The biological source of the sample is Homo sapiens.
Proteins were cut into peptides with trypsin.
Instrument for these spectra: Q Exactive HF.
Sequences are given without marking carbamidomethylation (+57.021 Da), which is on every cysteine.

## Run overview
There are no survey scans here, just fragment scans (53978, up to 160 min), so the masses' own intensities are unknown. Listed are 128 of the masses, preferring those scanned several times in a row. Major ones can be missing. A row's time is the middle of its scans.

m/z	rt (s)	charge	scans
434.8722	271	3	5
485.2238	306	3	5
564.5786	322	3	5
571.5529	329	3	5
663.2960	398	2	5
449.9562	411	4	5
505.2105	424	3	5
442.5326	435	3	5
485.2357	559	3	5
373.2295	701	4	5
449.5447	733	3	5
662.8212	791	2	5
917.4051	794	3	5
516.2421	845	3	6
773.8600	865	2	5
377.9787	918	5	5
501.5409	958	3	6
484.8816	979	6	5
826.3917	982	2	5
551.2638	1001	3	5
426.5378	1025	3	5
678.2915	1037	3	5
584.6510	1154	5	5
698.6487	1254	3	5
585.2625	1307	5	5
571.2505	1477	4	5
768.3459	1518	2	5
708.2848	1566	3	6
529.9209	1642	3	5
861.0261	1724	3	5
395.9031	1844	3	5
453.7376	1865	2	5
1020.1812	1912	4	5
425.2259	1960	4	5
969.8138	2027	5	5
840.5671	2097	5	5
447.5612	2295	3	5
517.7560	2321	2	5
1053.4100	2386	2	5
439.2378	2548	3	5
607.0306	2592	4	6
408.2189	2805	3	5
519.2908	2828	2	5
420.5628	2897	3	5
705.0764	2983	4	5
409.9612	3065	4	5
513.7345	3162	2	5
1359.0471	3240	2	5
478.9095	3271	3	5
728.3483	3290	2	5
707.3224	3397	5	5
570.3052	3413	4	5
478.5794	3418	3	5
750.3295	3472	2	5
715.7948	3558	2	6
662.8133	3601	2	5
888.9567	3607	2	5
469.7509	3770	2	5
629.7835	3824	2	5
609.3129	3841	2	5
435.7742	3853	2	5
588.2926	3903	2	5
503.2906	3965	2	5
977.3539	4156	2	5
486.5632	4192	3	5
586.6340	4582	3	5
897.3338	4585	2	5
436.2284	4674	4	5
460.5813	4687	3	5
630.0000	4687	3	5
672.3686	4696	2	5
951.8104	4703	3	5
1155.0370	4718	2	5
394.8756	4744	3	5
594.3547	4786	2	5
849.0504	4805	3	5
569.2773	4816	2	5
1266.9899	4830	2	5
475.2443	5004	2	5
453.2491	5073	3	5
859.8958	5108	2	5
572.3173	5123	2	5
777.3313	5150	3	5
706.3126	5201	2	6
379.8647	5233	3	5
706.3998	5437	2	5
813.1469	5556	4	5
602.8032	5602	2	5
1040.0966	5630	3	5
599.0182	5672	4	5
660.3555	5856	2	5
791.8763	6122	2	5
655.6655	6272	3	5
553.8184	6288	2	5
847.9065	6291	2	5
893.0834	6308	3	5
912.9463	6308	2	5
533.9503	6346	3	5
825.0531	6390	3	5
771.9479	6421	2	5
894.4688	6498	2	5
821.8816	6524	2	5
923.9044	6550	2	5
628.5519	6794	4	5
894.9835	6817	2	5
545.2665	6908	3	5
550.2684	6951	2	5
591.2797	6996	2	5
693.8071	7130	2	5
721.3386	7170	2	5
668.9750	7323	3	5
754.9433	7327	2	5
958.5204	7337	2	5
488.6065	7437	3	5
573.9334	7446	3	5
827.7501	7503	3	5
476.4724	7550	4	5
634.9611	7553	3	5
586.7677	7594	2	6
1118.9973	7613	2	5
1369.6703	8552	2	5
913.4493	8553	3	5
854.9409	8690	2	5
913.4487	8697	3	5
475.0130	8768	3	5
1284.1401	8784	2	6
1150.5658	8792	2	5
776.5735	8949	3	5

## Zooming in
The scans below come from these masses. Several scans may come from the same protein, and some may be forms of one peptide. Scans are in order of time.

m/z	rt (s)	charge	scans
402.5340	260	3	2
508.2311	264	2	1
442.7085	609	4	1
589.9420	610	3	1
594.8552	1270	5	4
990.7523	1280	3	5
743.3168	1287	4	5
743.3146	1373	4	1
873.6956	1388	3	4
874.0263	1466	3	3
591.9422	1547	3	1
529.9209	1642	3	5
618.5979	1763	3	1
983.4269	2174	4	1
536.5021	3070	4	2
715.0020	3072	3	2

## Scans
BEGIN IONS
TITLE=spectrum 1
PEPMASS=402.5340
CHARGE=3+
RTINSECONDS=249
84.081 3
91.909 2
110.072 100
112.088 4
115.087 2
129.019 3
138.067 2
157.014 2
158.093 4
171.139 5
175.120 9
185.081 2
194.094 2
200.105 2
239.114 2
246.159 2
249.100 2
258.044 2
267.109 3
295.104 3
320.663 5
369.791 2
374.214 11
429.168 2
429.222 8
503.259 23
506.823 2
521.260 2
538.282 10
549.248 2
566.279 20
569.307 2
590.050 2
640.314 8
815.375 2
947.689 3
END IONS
Best candidate: RQGSHHEQAR (high, 99%)
From: Filaggrin (FLG, P20930)
Annotation:
110.07: imm H
112.09: imm R-NH3
158.09: y1-NH3
175.12: y1
200.11: int(QA)
239.11: int(HE-CO)
246.16: y2
249.10: int(HE-H2O)
267.11: int(HE)
320.66: y5++
374.21: y3
429.22: b4
503.26: y4
538.28: a5
549.25: b5-NH3
566.28: b5
640.31: y5

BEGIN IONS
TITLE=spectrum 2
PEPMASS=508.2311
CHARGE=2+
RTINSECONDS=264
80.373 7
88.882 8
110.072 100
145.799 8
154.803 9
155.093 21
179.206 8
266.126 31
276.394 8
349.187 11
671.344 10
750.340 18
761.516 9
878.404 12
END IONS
Best candidate: HQQSADSSR (fairly high, 90%)
From: Filaggrin (FLG, P20930)
Annotation:
110.07: imm H
266.13: b2
349.19: y3
750.34: y7
878.40: y8

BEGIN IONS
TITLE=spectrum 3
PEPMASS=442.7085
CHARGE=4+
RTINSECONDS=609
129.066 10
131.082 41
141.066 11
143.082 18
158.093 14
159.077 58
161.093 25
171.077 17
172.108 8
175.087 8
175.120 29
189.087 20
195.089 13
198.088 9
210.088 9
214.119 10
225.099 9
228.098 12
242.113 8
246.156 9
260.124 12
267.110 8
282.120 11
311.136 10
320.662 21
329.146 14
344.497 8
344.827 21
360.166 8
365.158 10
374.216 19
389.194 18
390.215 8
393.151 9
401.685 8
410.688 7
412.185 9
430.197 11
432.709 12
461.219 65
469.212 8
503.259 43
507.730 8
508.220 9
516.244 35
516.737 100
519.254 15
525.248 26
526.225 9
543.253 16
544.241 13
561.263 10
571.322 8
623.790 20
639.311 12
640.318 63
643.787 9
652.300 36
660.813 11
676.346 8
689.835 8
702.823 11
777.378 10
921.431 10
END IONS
Relative to scan 1, the neutral mass is about 562.22 Da heavier. Recurring here: that scan's y1, y2, y3, y4, y5 and y5++.
Best candidate: TGTSTGGR[Deamidated]QGSHHEQAR (fairly high, 90%)
From: Filaggrin (FLG, P20930)
Annotation:
131.08: a2
141.07: b2-H2O
158.09: y1-NH3
159.08: b2
161.09: int(TS-CO)
171.08: int(TS-H2O)
175.12: y1
189.09: int(TS)
225.10: int(SH)
242.11: b3-H2O
246.16: y2
260.12: b3
267.11: int(HE)
282.12: int(GSH)
320.66: y5++
329.15: b4-H2O
360.17: b8++
374.22: y3
389.19: y6++
430.20: b5-H2O
432.71: y7++
461.22: y8++
503.26: y4
516.24: y9-H2O++
516.74: y9-NH3++
525.25: y9++
544.24: b7-H2O
623.79: y11-NH3++
640.32: y5
652.30: y12-NH3++
660.81: y12++
702.82: y13-NH3++
777.38: y6
921.43: y8

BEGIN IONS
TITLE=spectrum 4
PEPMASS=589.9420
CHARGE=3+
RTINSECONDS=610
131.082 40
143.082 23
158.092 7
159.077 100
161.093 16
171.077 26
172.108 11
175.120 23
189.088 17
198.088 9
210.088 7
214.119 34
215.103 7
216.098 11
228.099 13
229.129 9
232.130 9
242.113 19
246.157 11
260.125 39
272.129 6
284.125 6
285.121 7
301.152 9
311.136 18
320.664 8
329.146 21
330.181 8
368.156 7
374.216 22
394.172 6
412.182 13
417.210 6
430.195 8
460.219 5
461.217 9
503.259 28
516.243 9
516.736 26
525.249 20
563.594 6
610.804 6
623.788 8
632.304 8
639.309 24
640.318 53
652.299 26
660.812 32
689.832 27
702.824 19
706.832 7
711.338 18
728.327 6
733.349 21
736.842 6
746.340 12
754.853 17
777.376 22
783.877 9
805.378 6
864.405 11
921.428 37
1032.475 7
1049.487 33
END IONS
Same neutral mass as scan 3, at another charge and at about the same time. Shared peaks include scan 3's y4, y5, y5++, y6, y8, y8++, y9++ and y12++.
Best candidate: TGTSTGGR[Deamidated]QGSHHEQAR (fairly high, 90%)
From: Filaggrin (FLG, P20930)
Annotation:
131.08: a2
158.09: y1-NH3
159.08: b2
161.09: int(TS-CO)
171.08: int(TS-H2O)
175.12: y1
189.09: int(TS)
198.09: int(TGG-H2O)
216.10: int(TGG)
229.13: y2-NH3
232.13: a3
242.11: b3-H2O
246.16: y2
260.13: b3
320.66: y5++
329.15: b4-H2O
374.22: y3
430.20: b5-H2O
461.22: y8++
503.26: y4
516.24: y9-H2O++
516.74: y9-NH3++
525.25: y9++
623.79: y11-NH3++
632.30: y11++
640.32: y5
652.30: y12-NH3++
660.81: y12++
702.82: y13-NH3++
711.34: y13++
746.34: y14-NH3++
754.85: y14++
777.38: y6
805.38: y15++
864.41: y7
921.43: y8
1049.49: y9

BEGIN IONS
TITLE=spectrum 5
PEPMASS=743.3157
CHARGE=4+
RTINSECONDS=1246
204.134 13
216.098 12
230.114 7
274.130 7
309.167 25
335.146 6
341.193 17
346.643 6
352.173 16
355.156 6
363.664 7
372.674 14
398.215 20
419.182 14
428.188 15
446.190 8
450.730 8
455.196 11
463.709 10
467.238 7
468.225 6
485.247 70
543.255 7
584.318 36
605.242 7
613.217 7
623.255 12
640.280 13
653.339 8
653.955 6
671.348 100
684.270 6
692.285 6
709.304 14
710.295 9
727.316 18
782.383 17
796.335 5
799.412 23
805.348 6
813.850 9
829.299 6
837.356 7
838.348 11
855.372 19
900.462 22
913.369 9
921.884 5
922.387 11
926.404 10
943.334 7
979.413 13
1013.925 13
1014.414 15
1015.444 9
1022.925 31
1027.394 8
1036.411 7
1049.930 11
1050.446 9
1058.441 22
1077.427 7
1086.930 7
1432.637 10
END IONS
Best candidate: GHR[Deamidated]GSSGSQASDSEGHSENSDTQSVSGHGK (fairly high, 90%)
From: Filaggrin (FLG, P20930)
Annotation:
204.13: y2
216.10: int(SQ)
230.11: int(TQ)
335.15: b3-NH3
341.19: y3
352.17: b3
355.16: b8-H2O++
398.22: y4
419.18: b9-H2O++
428.19: b9++
450.73: y9++
455.20: b10-NH3++
463.71: b10++
467.24: y5-H2O
468.23: y5-NH3
485.25: y5
543.26: y11-NH3++
584.32: y6
623.26: b7-NH3
640.28: b7
653.34: y7-H2O
671.35: y7
692.29: b15-H2O++
709.30: b8-H2O
710.30: b8-NH3
727.32: b8
782.38: y8-NH3
799.41: y8
805.35: y16-NH3++
813.85: y16++
837.36: b9-H2O
838.35: b9-NH3
855.37: b9
900.46: y9
913.37: y18-NH3++
921.88: y18++
922.39: y18++ isotope
926.40: b10
979.41: y19++
1013.93: y20-H2O++
1014.41: y20-NH3++
1022.93: y20++
1027.39: b21-NH3++
1049.93: y21-NH3++
1058.44: y21++
1077.43: b22-H2O++
1432.64: y14

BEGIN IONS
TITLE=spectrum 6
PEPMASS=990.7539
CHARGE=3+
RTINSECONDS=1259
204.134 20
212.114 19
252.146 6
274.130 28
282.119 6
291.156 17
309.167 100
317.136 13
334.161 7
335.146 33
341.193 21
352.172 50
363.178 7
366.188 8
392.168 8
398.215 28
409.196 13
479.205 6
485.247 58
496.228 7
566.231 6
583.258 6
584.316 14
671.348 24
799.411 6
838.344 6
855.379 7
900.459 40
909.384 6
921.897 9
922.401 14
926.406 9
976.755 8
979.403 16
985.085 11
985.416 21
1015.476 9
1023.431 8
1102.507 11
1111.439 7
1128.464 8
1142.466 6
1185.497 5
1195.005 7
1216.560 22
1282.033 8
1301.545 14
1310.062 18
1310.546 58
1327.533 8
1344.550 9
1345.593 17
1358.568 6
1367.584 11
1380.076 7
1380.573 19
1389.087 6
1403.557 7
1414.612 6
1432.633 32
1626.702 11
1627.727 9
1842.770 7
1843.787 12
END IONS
Same neutral mass as scan 5, at another charge and at about the same time. The peaks in common include scan 5's y5, y6, y7, y8, y9, y14, y18++ and y19++.
Best candidate: GHR[Deamidated]GSSGSQASDSEGHSENSDTQSVSGHGK (fairly high, 90%)
From: Filaggrin (FLG, P20930)
Annotation:
204.13: y2
282.12: int(GHS)
334.16: b3-H2O
335.15: b3-NH3
341.19: y3
352.17: b3
392.17: b4-NH3
398.22: y4
409.20: b4
479.21: b5-NH3
485.25: y5
496.23: b5
566.23: b6-NH3
583.26: b6
584.32: y6
671.35: y7
799.41: y8
838.34: b9-NH3
855.38: b9
900.46: y9
909.38: b10-NH3
921.90: y18++
922.40: y18++ isotope
926.41: b10
979.40: y19++
985.09: p-NH3+++
985.42: p-NH3+++ isotope
1015.48: y10
1102.51: y11
1111.44: b12-NH3
1128.46: b12
1185.50: y24-H2O++
1216.56: y12
1301.55: y27-NH3++
1310.06: y27++
1327.53: b14-NH3
1344.55: b14
1345.59: y13
1380.08: y28-NH3++
1380.57: y28-NH3++ isotope
1403.56: b29-H2O++
1414.61: y14-H2O
1432.63: y14
1626.70: y16
1842.77: y18
1843.79: y18 isotope

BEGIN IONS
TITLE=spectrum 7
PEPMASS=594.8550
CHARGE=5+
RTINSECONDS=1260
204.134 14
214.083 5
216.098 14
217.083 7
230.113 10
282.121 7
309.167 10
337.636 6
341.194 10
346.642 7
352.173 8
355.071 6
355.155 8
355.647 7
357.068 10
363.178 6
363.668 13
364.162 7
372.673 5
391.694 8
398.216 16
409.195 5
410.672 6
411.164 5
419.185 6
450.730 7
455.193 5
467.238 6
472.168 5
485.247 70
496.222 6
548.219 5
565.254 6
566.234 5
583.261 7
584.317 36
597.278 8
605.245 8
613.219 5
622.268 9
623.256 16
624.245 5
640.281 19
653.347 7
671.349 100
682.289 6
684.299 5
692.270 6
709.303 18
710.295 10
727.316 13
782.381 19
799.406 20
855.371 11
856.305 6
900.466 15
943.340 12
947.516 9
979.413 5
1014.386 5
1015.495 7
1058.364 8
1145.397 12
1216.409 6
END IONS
Same neutral mass as scan 6, in a different charge state and at about the same time. The peaks in common include that scan's y4, y5, y6, y7, y8, y9, y10 and y19++.
Best candidate: GHR[Deamidated]GSSGSQASDSEGHSENSDTQSVSGHGK (fairly high, 90%)
From: Filaggrin (FLG, P20930)
Annotation:
204.13: y2
216.10: int(SQ)
217.08: int(SE)
230.11: int(TQ)
282.12: int(GHS)
341.19: y3
352.17: b3
355.16: b8-H2O++
355.65: b8-NH3++
364.16: b8++
391.69: y8-NH3++
398.22: y4
409.20: b4
411.16: int(SEGH)
419.19: b9-H2O++
450.73: y9++
455.19: b10-NH3++
467.24: y5-H2O
485.25: y5
496.22: b5
565.25: b6-H2O
566.23: b6-NH3
583.26: b6
584.32: y6
622.27: b7-H2O
623.26: b7-NH3
640.28: b7
671.35: y7
682.29: y20+++
709.30: b8-H2O
710.30: b8-NH3
727.32: b8
782.38: y8-NH3
799.41: y8
855.37: b9
900.47: y9
979.41: y19++
1015.50: y10

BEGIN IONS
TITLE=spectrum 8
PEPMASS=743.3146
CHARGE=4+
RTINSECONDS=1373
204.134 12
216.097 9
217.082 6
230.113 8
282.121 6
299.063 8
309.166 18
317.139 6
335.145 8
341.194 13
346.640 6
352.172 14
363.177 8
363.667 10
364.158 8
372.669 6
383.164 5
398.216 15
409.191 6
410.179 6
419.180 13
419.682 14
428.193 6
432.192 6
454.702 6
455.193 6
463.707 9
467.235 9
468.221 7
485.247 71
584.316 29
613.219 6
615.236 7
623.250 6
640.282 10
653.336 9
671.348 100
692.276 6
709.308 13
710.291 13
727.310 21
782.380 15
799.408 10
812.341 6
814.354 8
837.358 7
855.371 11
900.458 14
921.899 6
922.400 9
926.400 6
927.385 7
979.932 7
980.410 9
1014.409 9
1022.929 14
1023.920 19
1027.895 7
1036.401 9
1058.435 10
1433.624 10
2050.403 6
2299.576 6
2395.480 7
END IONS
Same precursor as scan 5, but 2 min later. Recurring here: scan 5's y5, y6, y7, y8, y9, y18++, y20++ and y21++.
Best candidate: GHR[Deamidated]GSSGSQASDSEGHSENSDTQSVSGHGK (fairly high, 90%)
From: Filaggrin (FLG, P20930)
Annotation:
204.13: y2
216.10: int(SQ)
217.08: int(SE)
230.11: int(TQ)
282.12: int(GHS)
335.15: b3-NH3
341.19: y3
352.17: b3
364.16: b8++
398.22: y4
409.19: b4
419.18: b9-H2O++
419.68: b9-NH3++
428.19: b9++
454.70: b10-H2O++
455.19: b10-NH3++
463.71: b10++
467.24: y5-H2O
468.22: y5-NH3
485.25: y5
584.32: y6
623.25: b7-NH3
640.28: b7
653.34: y7-H2O
671.35: y7
692.28: b15-H2O++
709.31: b8-H2O
710.29: b8-NH3
727.31: b8
782.38: y8-NH3
799.41: y8
837.36: b9-H2O
855.37: b9
900.46: y9
921.90: y18++
922.40: y18++ isotope
926.40: b10
1014.41: y20-NH3++
1022.93: y20++
1058.44: y21++

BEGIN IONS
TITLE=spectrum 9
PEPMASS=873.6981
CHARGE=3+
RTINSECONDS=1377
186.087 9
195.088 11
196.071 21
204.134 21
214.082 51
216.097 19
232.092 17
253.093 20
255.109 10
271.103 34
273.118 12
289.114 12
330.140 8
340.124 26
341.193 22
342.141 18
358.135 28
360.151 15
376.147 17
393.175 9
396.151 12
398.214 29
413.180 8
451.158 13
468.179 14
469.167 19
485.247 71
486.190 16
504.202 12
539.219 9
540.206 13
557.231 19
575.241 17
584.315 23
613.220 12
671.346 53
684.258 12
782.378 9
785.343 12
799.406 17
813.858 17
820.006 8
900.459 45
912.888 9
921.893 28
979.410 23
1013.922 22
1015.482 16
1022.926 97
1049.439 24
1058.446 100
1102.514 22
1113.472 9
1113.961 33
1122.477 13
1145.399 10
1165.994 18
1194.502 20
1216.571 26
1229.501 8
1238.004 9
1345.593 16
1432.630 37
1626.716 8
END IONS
Against scan 8, the neutral mass is about 351.16 Da lighter. Recurring here: that scan's y5, y6, y7, y8, y9, y18++, y20++ and y21++. Shifted by that mass: that scan's b8 to 376.15 (b5 here), b9 to 504.20 (b6 here), b10 to 575.24 (b7 here).
Best candidate: GSSGSQASDSEGHSENSDTQSVSGHGK (high, 99%)
From: Filaggrin (FLG, P20930)
Annotation:
195.09: int(GH)
204.13: y2
214.08: b3-H2O
216.10: int(SQ)
232.09: b3
255.11: int(GSQ-H2O)
271.10: b4-H2O
273.12: int(GSQ)
289.11: b4
341.19: y3
358.14: b5-H2O
360.15: int(SGSQ)
376.15: b5
398.21: y4
485.25: y5
486.19: b6-H2O
504.20: b6
557.23: b7-H2O
575.24: b7
584.32: y6
671.35: y7
782.38: y8-NH3
785.34: y15++
799.41: y8
813.86: y16++
900.46: y9
912.89: y18-H2O++
921.89: y18++
979.41: y19++
1013.92: y20-H2O++
1015.48: y10
1022.93: y20++
1049.44: y21-H2O++
1058.45: y21++
1102.51: y11
1113.47: y22-H2O++
1113.96: y22-NH3++
1122.48: y22++
1165.99: y23++
1194.50: y24++
1229.50: y25-NH3++
1345.59: y13
1432.63: y14
1626.72: y16

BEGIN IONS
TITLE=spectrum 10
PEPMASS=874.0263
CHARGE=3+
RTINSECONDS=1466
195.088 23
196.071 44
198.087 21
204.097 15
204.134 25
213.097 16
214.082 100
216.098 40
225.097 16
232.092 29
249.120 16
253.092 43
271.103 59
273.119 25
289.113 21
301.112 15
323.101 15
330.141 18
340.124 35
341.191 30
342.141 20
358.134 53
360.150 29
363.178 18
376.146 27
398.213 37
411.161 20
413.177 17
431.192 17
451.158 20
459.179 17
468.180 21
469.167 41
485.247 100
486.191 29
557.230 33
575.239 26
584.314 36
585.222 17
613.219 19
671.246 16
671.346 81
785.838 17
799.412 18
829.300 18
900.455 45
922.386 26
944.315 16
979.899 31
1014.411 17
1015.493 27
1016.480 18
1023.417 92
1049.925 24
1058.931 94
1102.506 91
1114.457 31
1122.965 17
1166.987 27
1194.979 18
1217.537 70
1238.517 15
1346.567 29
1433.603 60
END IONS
Against scan 9, this peptide measures about 0.98 Da heavier. Recurring here: scan 9's y4, y5, y6, y7, y8, y9, y10 and y11. Shifted by that mass, divided by the ion's charge: scan 9's y13 to 1346.57, y14 to 1433.60, y15++ to 785.84, y18++ to 922.39, y19++ to 979.90.
Best candidate: GSSGSQASDSEGHSEN[Deamidated]SDTQSVSGHGK (high, 99%)
From: Filaggrin (FLG, P20930)
Annotation:
195.09: int(GH)
198.09: int(SQ-H2O)
204.10: a3
204.13: y2
214.08: b3-H2O
216.10: int(SQ)
225.10: int(HS)
232.09: b3
271.10: b4-H2O
273.12: int(GSQ)
289.11: b4
341.19: y3
358.13: b5-H2O
360.15: int(SGSQ)
376.15: b5
398.21: y4
411.16: int(SEGH)
469.17: int(HSEN[Deamidated])
485.25: y5
486.19: b6-H2O
557.23: b7-H2O
575.24: b7
584.31: y6
585.22: b13-H2O++
671.35: y7
785.84: y15++
799.41: y8
900.46: y9
922.39: y18++
979.90: y19++
1014.41: y20-H2O++
1015.49: y10
1023.42: y20++
1049.93: y21-H2O++
1058.93: y21++
1102.51: y11
1114.46: y22-NH3++
1122.97: y22++
1194.98: y24++
1217.54: y12
1238.52: y25++
1346.57: y13
1433.60: y14

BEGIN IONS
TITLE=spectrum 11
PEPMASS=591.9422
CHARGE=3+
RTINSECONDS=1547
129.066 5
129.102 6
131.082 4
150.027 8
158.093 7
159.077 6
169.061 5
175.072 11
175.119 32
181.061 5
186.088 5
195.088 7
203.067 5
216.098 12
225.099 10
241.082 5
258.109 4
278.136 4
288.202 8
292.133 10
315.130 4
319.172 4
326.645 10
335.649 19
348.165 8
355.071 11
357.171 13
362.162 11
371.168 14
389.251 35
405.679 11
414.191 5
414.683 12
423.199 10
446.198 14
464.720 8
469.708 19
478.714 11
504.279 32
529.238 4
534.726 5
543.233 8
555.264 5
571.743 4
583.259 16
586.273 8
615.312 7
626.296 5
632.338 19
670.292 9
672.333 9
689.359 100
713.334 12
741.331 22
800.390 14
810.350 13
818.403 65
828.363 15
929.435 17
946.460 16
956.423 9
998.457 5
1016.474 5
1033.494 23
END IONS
Best candidate: DSSRHSASQEGQDTIR (high, 99%)
From: Filaggrin (FLG, P20930)
Annotation:
131.08: int(SA-CO)
158.09: y1-NH3
159.08: int(SA)
175.07: a2
175.12: y1
186.09: int(GQ)
203.07: b2
216.10: int(SQ)
225.10: int(HS)
258.11: int(QE)
288.20: y2
292.13: b5++
315.13: int(QEG)
326.65: b6-H2O++
335.65: b6++
362.16: b7-H2O++
371.17: b7++
389.25: y3
405.68: b8-H2O++
414.68: b8++
446.20: b4
469.71: b9-H2O++
478.71: b9++
504.28: y4
534.73: b10-NH3++
543.23: b10++
555.26: a5
571.74: b11++
583.26: b5
586.27: p-NH3+++
615.31: y5-NH3
632.34: y5
670.29: b6
672.33: y6-NH3
689.36: y6
713.33: a7
741.33: b7
800.39: y7-H2O
810.35: b8-H2O
818.40: y7
828.36: b8
929.44: y8-NH3
946.46: y8
956.42: b9
1016.47: y9-NH3
1033.49: y9

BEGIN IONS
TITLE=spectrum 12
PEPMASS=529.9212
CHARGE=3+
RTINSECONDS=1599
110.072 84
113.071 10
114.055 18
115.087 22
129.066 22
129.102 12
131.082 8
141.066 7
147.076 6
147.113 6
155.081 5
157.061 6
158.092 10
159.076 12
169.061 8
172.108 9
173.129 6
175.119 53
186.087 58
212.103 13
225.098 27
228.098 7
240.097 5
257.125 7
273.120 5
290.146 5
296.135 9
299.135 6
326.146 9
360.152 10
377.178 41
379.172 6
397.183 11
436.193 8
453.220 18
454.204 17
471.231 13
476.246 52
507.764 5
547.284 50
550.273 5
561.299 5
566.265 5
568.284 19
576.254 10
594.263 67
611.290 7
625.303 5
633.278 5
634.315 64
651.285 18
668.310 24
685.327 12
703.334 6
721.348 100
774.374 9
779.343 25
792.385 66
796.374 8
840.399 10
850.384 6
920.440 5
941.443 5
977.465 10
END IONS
Best candidate: HSATGR[Deamidated]GQASSAVSDR (fairly high, 90%)
From: Filaggrin (FLG, P20930)
Annotation:
110.07: imm H
131.08: int(SA-CO)
141.07: int(SA-H2O)
158.09: y1-NH3
159.08: int(SA)
175.12: y1
186.09: int(GQ)
225.10: b2
257.13: int(GQA)
273.12: y2-NH3
290.15: y2
296.14: b3
326.15: b7-NH3++
360.15: y3-NH3
377.18: y3
379.17: b4-H2O
397.18: b4
436.19: b5-H2O
454.20: b5
476.25: y4
547.28: y5
594.26: b6-NH3
611.29: b6
634.32: y6
651.29: b7-NH3
668.31: b7
703.33: y7-H2O
721.35: y7
774.37: y8-H2O
779.34: b8-NH3
792.39: y8
796.37: b8
850.38: b9-NH3
920.44: y9
977.47: y10

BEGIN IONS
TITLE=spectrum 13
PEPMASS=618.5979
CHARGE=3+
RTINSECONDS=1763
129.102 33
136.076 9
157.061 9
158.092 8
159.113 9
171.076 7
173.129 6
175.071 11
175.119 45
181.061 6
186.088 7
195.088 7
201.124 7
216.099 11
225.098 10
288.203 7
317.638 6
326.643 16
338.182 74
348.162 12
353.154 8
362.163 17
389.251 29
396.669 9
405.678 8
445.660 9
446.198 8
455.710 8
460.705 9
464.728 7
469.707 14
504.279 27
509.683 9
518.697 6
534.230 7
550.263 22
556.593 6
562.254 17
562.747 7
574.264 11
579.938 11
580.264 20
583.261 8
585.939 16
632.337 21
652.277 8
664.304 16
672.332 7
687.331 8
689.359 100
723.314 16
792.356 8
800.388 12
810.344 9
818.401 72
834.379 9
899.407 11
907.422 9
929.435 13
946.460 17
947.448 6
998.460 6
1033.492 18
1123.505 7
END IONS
Against scan 11, the neutral mass is about 79.97 Da heavier. The peaks in common include scan 11's y2, y3, y4, y5, y6, y7, y8 and y9. Moved by the same mass, divided by the ion's charge: scan 11's b9++ to 518.70.
Best candidate: DSSRHS[Phospho]ASQEGQDTIR (fairly high, 95%)
From: Filaggrin (FLG, P20930)
Annotation:
158.09: y1-NH3
175.07: a2
175.12: y1
186.09: int(GQ)
216.10: int(SQ)
288.20: y2
326.64: b6-H3PO4++
362.16: b7-H3PO4++
389.25: y3
405.68: b8-H3PO4++
445.66: b8-H2O++
446.20: b4
464.73: y8-H2O++
469.71: b9-H3PO4++
504.28: y4
518.70: b9++
534.23: b10-H3PO4++
583.26: b5
585.94: p-H3PO4+++
632.34: y5
652.28: b6-H3PO4
672.33: y6-NH3
689.36: y6
723.31: b7-H3PO4
800.39: y7-H2O
810.34: b8-H3PO4
818.40: y7
929.44: y8-NH3
946.46: y8
1033.49: y9

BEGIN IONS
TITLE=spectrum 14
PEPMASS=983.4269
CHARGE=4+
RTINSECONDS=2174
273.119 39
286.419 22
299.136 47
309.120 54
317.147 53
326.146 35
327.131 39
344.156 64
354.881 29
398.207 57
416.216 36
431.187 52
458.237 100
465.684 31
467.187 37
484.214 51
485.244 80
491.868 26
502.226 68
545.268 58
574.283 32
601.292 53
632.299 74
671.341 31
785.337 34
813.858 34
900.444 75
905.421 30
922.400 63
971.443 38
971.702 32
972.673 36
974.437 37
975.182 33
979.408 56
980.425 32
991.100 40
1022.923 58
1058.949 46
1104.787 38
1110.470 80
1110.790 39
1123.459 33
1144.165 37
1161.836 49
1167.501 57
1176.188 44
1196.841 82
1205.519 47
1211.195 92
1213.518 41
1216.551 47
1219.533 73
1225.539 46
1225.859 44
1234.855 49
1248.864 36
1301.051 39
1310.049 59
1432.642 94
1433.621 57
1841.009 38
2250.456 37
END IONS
Best candidate: GQASSAVSDRGHRGSSGSQASDSEGHSENSDTQSVSGHGK with an M+3 precursor (low, 45%); or GQASSAVSDRGHRGSSGSQ[Deamidated]ASDSEGHSENSDTQSVSGHGK with an M+2 precursor (low, 40%)
The 1 Da shift has two readings: isotope or deamidation.
From: Filaggrin (FLG, P20930)
Annotation, taking the likeliest candidate:
273.12: int(GSQ)
299.14: int(TQS-H2O)
317.15: int(TQS)
326.15: b4-H2O
327.13: b4-NH3
344.16: b4
398.21: y4
431.19: b5
458.24: int(VSDR)
484.21: b6-H2O
485.24: y5
502.23: b6
601.29: b7
671.34: y7
785.34: y15++
813.86: y16++
900.44: y9
979.41: y19++
1022.92: y20++
1216.55: y12
1301.05: y27-H2O++
1310.05: y27++
1432.64: y14

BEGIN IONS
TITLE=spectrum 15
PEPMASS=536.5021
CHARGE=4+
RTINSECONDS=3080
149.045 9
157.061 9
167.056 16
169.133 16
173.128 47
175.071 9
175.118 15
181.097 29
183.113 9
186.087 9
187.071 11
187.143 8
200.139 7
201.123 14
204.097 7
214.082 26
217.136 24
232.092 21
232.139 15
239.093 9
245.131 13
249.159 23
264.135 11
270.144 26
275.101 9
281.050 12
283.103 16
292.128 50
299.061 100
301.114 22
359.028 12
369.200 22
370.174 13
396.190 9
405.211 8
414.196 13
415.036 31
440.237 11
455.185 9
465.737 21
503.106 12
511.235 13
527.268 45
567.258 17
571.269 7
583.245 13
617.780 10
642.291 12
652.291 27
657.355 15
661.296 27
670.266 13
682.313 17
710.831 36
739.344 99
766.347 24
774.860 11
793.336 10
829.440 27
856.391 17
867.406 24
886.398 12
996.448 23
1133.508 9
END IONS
Best candidate: SGSSLYQVSTHEQPDSAHGR (high, 99%)
From: Filaggrin (FLG, P20930)
Annotation:
157.06: int(SS-H2O)
173.13: int(SL-CO)
175.07: int(SS)
175.12: y1
183.11: int(SL-H2O)
201.12: int(SL)
204.10: a3
214.08: b3-H2O
232.09: b3
232.14: y2
264.14: y5++
292.13: int(YQ)
301.11: b4-H2O
369.20: y3
370.17: y7++
405.21: int(LYQ)
414.20: b5-H2O
440.24: y4
455.19: int(STHE)
527.27: y5
567.26: y10++
571.27: y15+++
617.78: y11++
642.29: y6
652.29: y12-H2O++
661.30: y12++
710.83: y13++
739.34: y7
766.35: y14-NH3++
774.86: y14++
856.39: y15++
867.41: y8
996.45: y9
1133.51: y10

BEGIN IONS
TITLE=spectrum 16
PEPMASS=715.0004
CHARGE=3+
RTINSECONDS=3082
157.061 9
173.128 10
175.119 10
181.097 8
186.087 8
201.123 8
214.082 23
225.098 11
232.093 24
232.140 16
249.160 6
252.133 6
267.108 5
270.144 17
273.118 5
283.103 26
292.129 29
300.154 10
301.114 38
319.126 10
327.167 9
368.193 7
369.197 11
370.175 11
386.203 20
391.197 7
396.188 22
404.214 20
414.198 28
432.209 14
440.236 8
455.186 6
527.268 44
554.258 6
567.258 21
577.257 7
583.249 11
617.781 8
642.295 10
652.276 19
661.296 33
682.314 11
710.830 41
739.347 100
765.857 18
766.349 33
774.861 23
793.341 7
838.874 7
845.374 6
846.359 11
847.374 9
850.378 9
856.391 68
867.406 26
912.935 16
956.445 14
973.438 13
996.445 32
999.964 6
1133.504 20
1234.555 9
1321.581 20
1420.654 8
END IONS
Same neutral mass as scan 15, at another charge and at about the same time. Shared peaks include that scan's y9, y10, y10++, y11++, y12++, y13++, y14++ and y15++.
Best candidate: SGSSLYQVSTHEQPDSAHGR (high, 99%)
From: Filaggrin (FLG, P20930)
Annotation:
173.13: int(SL-CO)
175.12: y1
201.12: int(SL)
214.08: b3-H2O
232.09: b3
232.14: y2
267.11: int(HE)
292.13: int(YQ)
301.11: b4-H2O
319.13: b4
369.20: y3
370.18: y7++
391.20: int(YQV)
404.21: a5
414.20: b5-H2O
432.21: b5
440.24: y4
455.19: int(STHE)
527.27: y5
567.26: y10++
577.26: b6-H2O
617.78: y11++
642.30: y6
661.30: y12++
710.83: y13++
739.35: y7
765.86: y14-H2O++
766.35: y14-NH3++
774.86: y14++
850.38: y8-NH3
856.39: y15++
867.41: y8
912.94: y16++
996.45: y9
999.96: y18++
1133.50: y10
1234.56: y11
1321.58: y12
1420.65: y13

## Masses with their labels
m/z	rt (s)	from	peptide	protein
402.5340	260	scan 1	RQGSHHEQAR	FLG
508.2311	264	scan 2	HQQSADSSR	FLG
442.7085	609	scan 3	TGTSTGGR[Deamidated]QGSHHEQAR	FLG
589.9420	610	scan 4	TGTSTGGR[Deamidated]QGSHHEQAR	FLG
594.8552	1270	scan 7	GHR[Deamidated]GSSGSQASDSEGHSENSDTQSVSGHGK	FLG
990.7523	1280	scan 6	GHR[Deamidated]GSSGSQASDSEGHSENSDTQSVSGHGK	FLG
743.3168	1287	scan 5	GHR[Deamidated]GSSGSQASDSEGHSENSDTQSVSGHGK	FLG
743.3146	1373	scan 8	GHR[Deamidated]GSSGSQASDSEGHSENSDTQSVSGHGK	FLG
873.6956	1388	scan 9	GSSGSQASDSEGHSENSDTQSVSGHGK	FLG
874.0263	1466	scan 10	GSSGSQASDSEGHSEN[Deamidated]SDTQSVSGHGK	FLG
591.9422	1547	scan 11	DSSRHSASQEGQDTIR	FLG
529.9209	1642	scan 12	HSATGR[Deamidated]GQASSAVSDR	FLG
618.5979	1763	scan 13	DSSRHS[Phospho]ASQEGQDTIR	FLG
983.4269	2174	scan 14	GQASSAVSDRGHRGSSGSQASDSEGHSENSDTQSVSGHGK with an M+3 precursor (uncertain)	FLG
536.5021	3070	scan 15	SGSSLYQVSTHEQPDSAHGR	FLG
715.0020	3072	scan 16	SGSSLYQVSTHEQPDSAHGR	FLG

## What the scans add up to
- Scans 1, 2, 3, 4, 5, 6, 7, 8, 9, 10, 11, 12, 13, 14, 15 and 16: 9 peptides of Filaggrin (FLG, P20930). These scans cover residues 388-442 and 465-517 of its 4061 residues.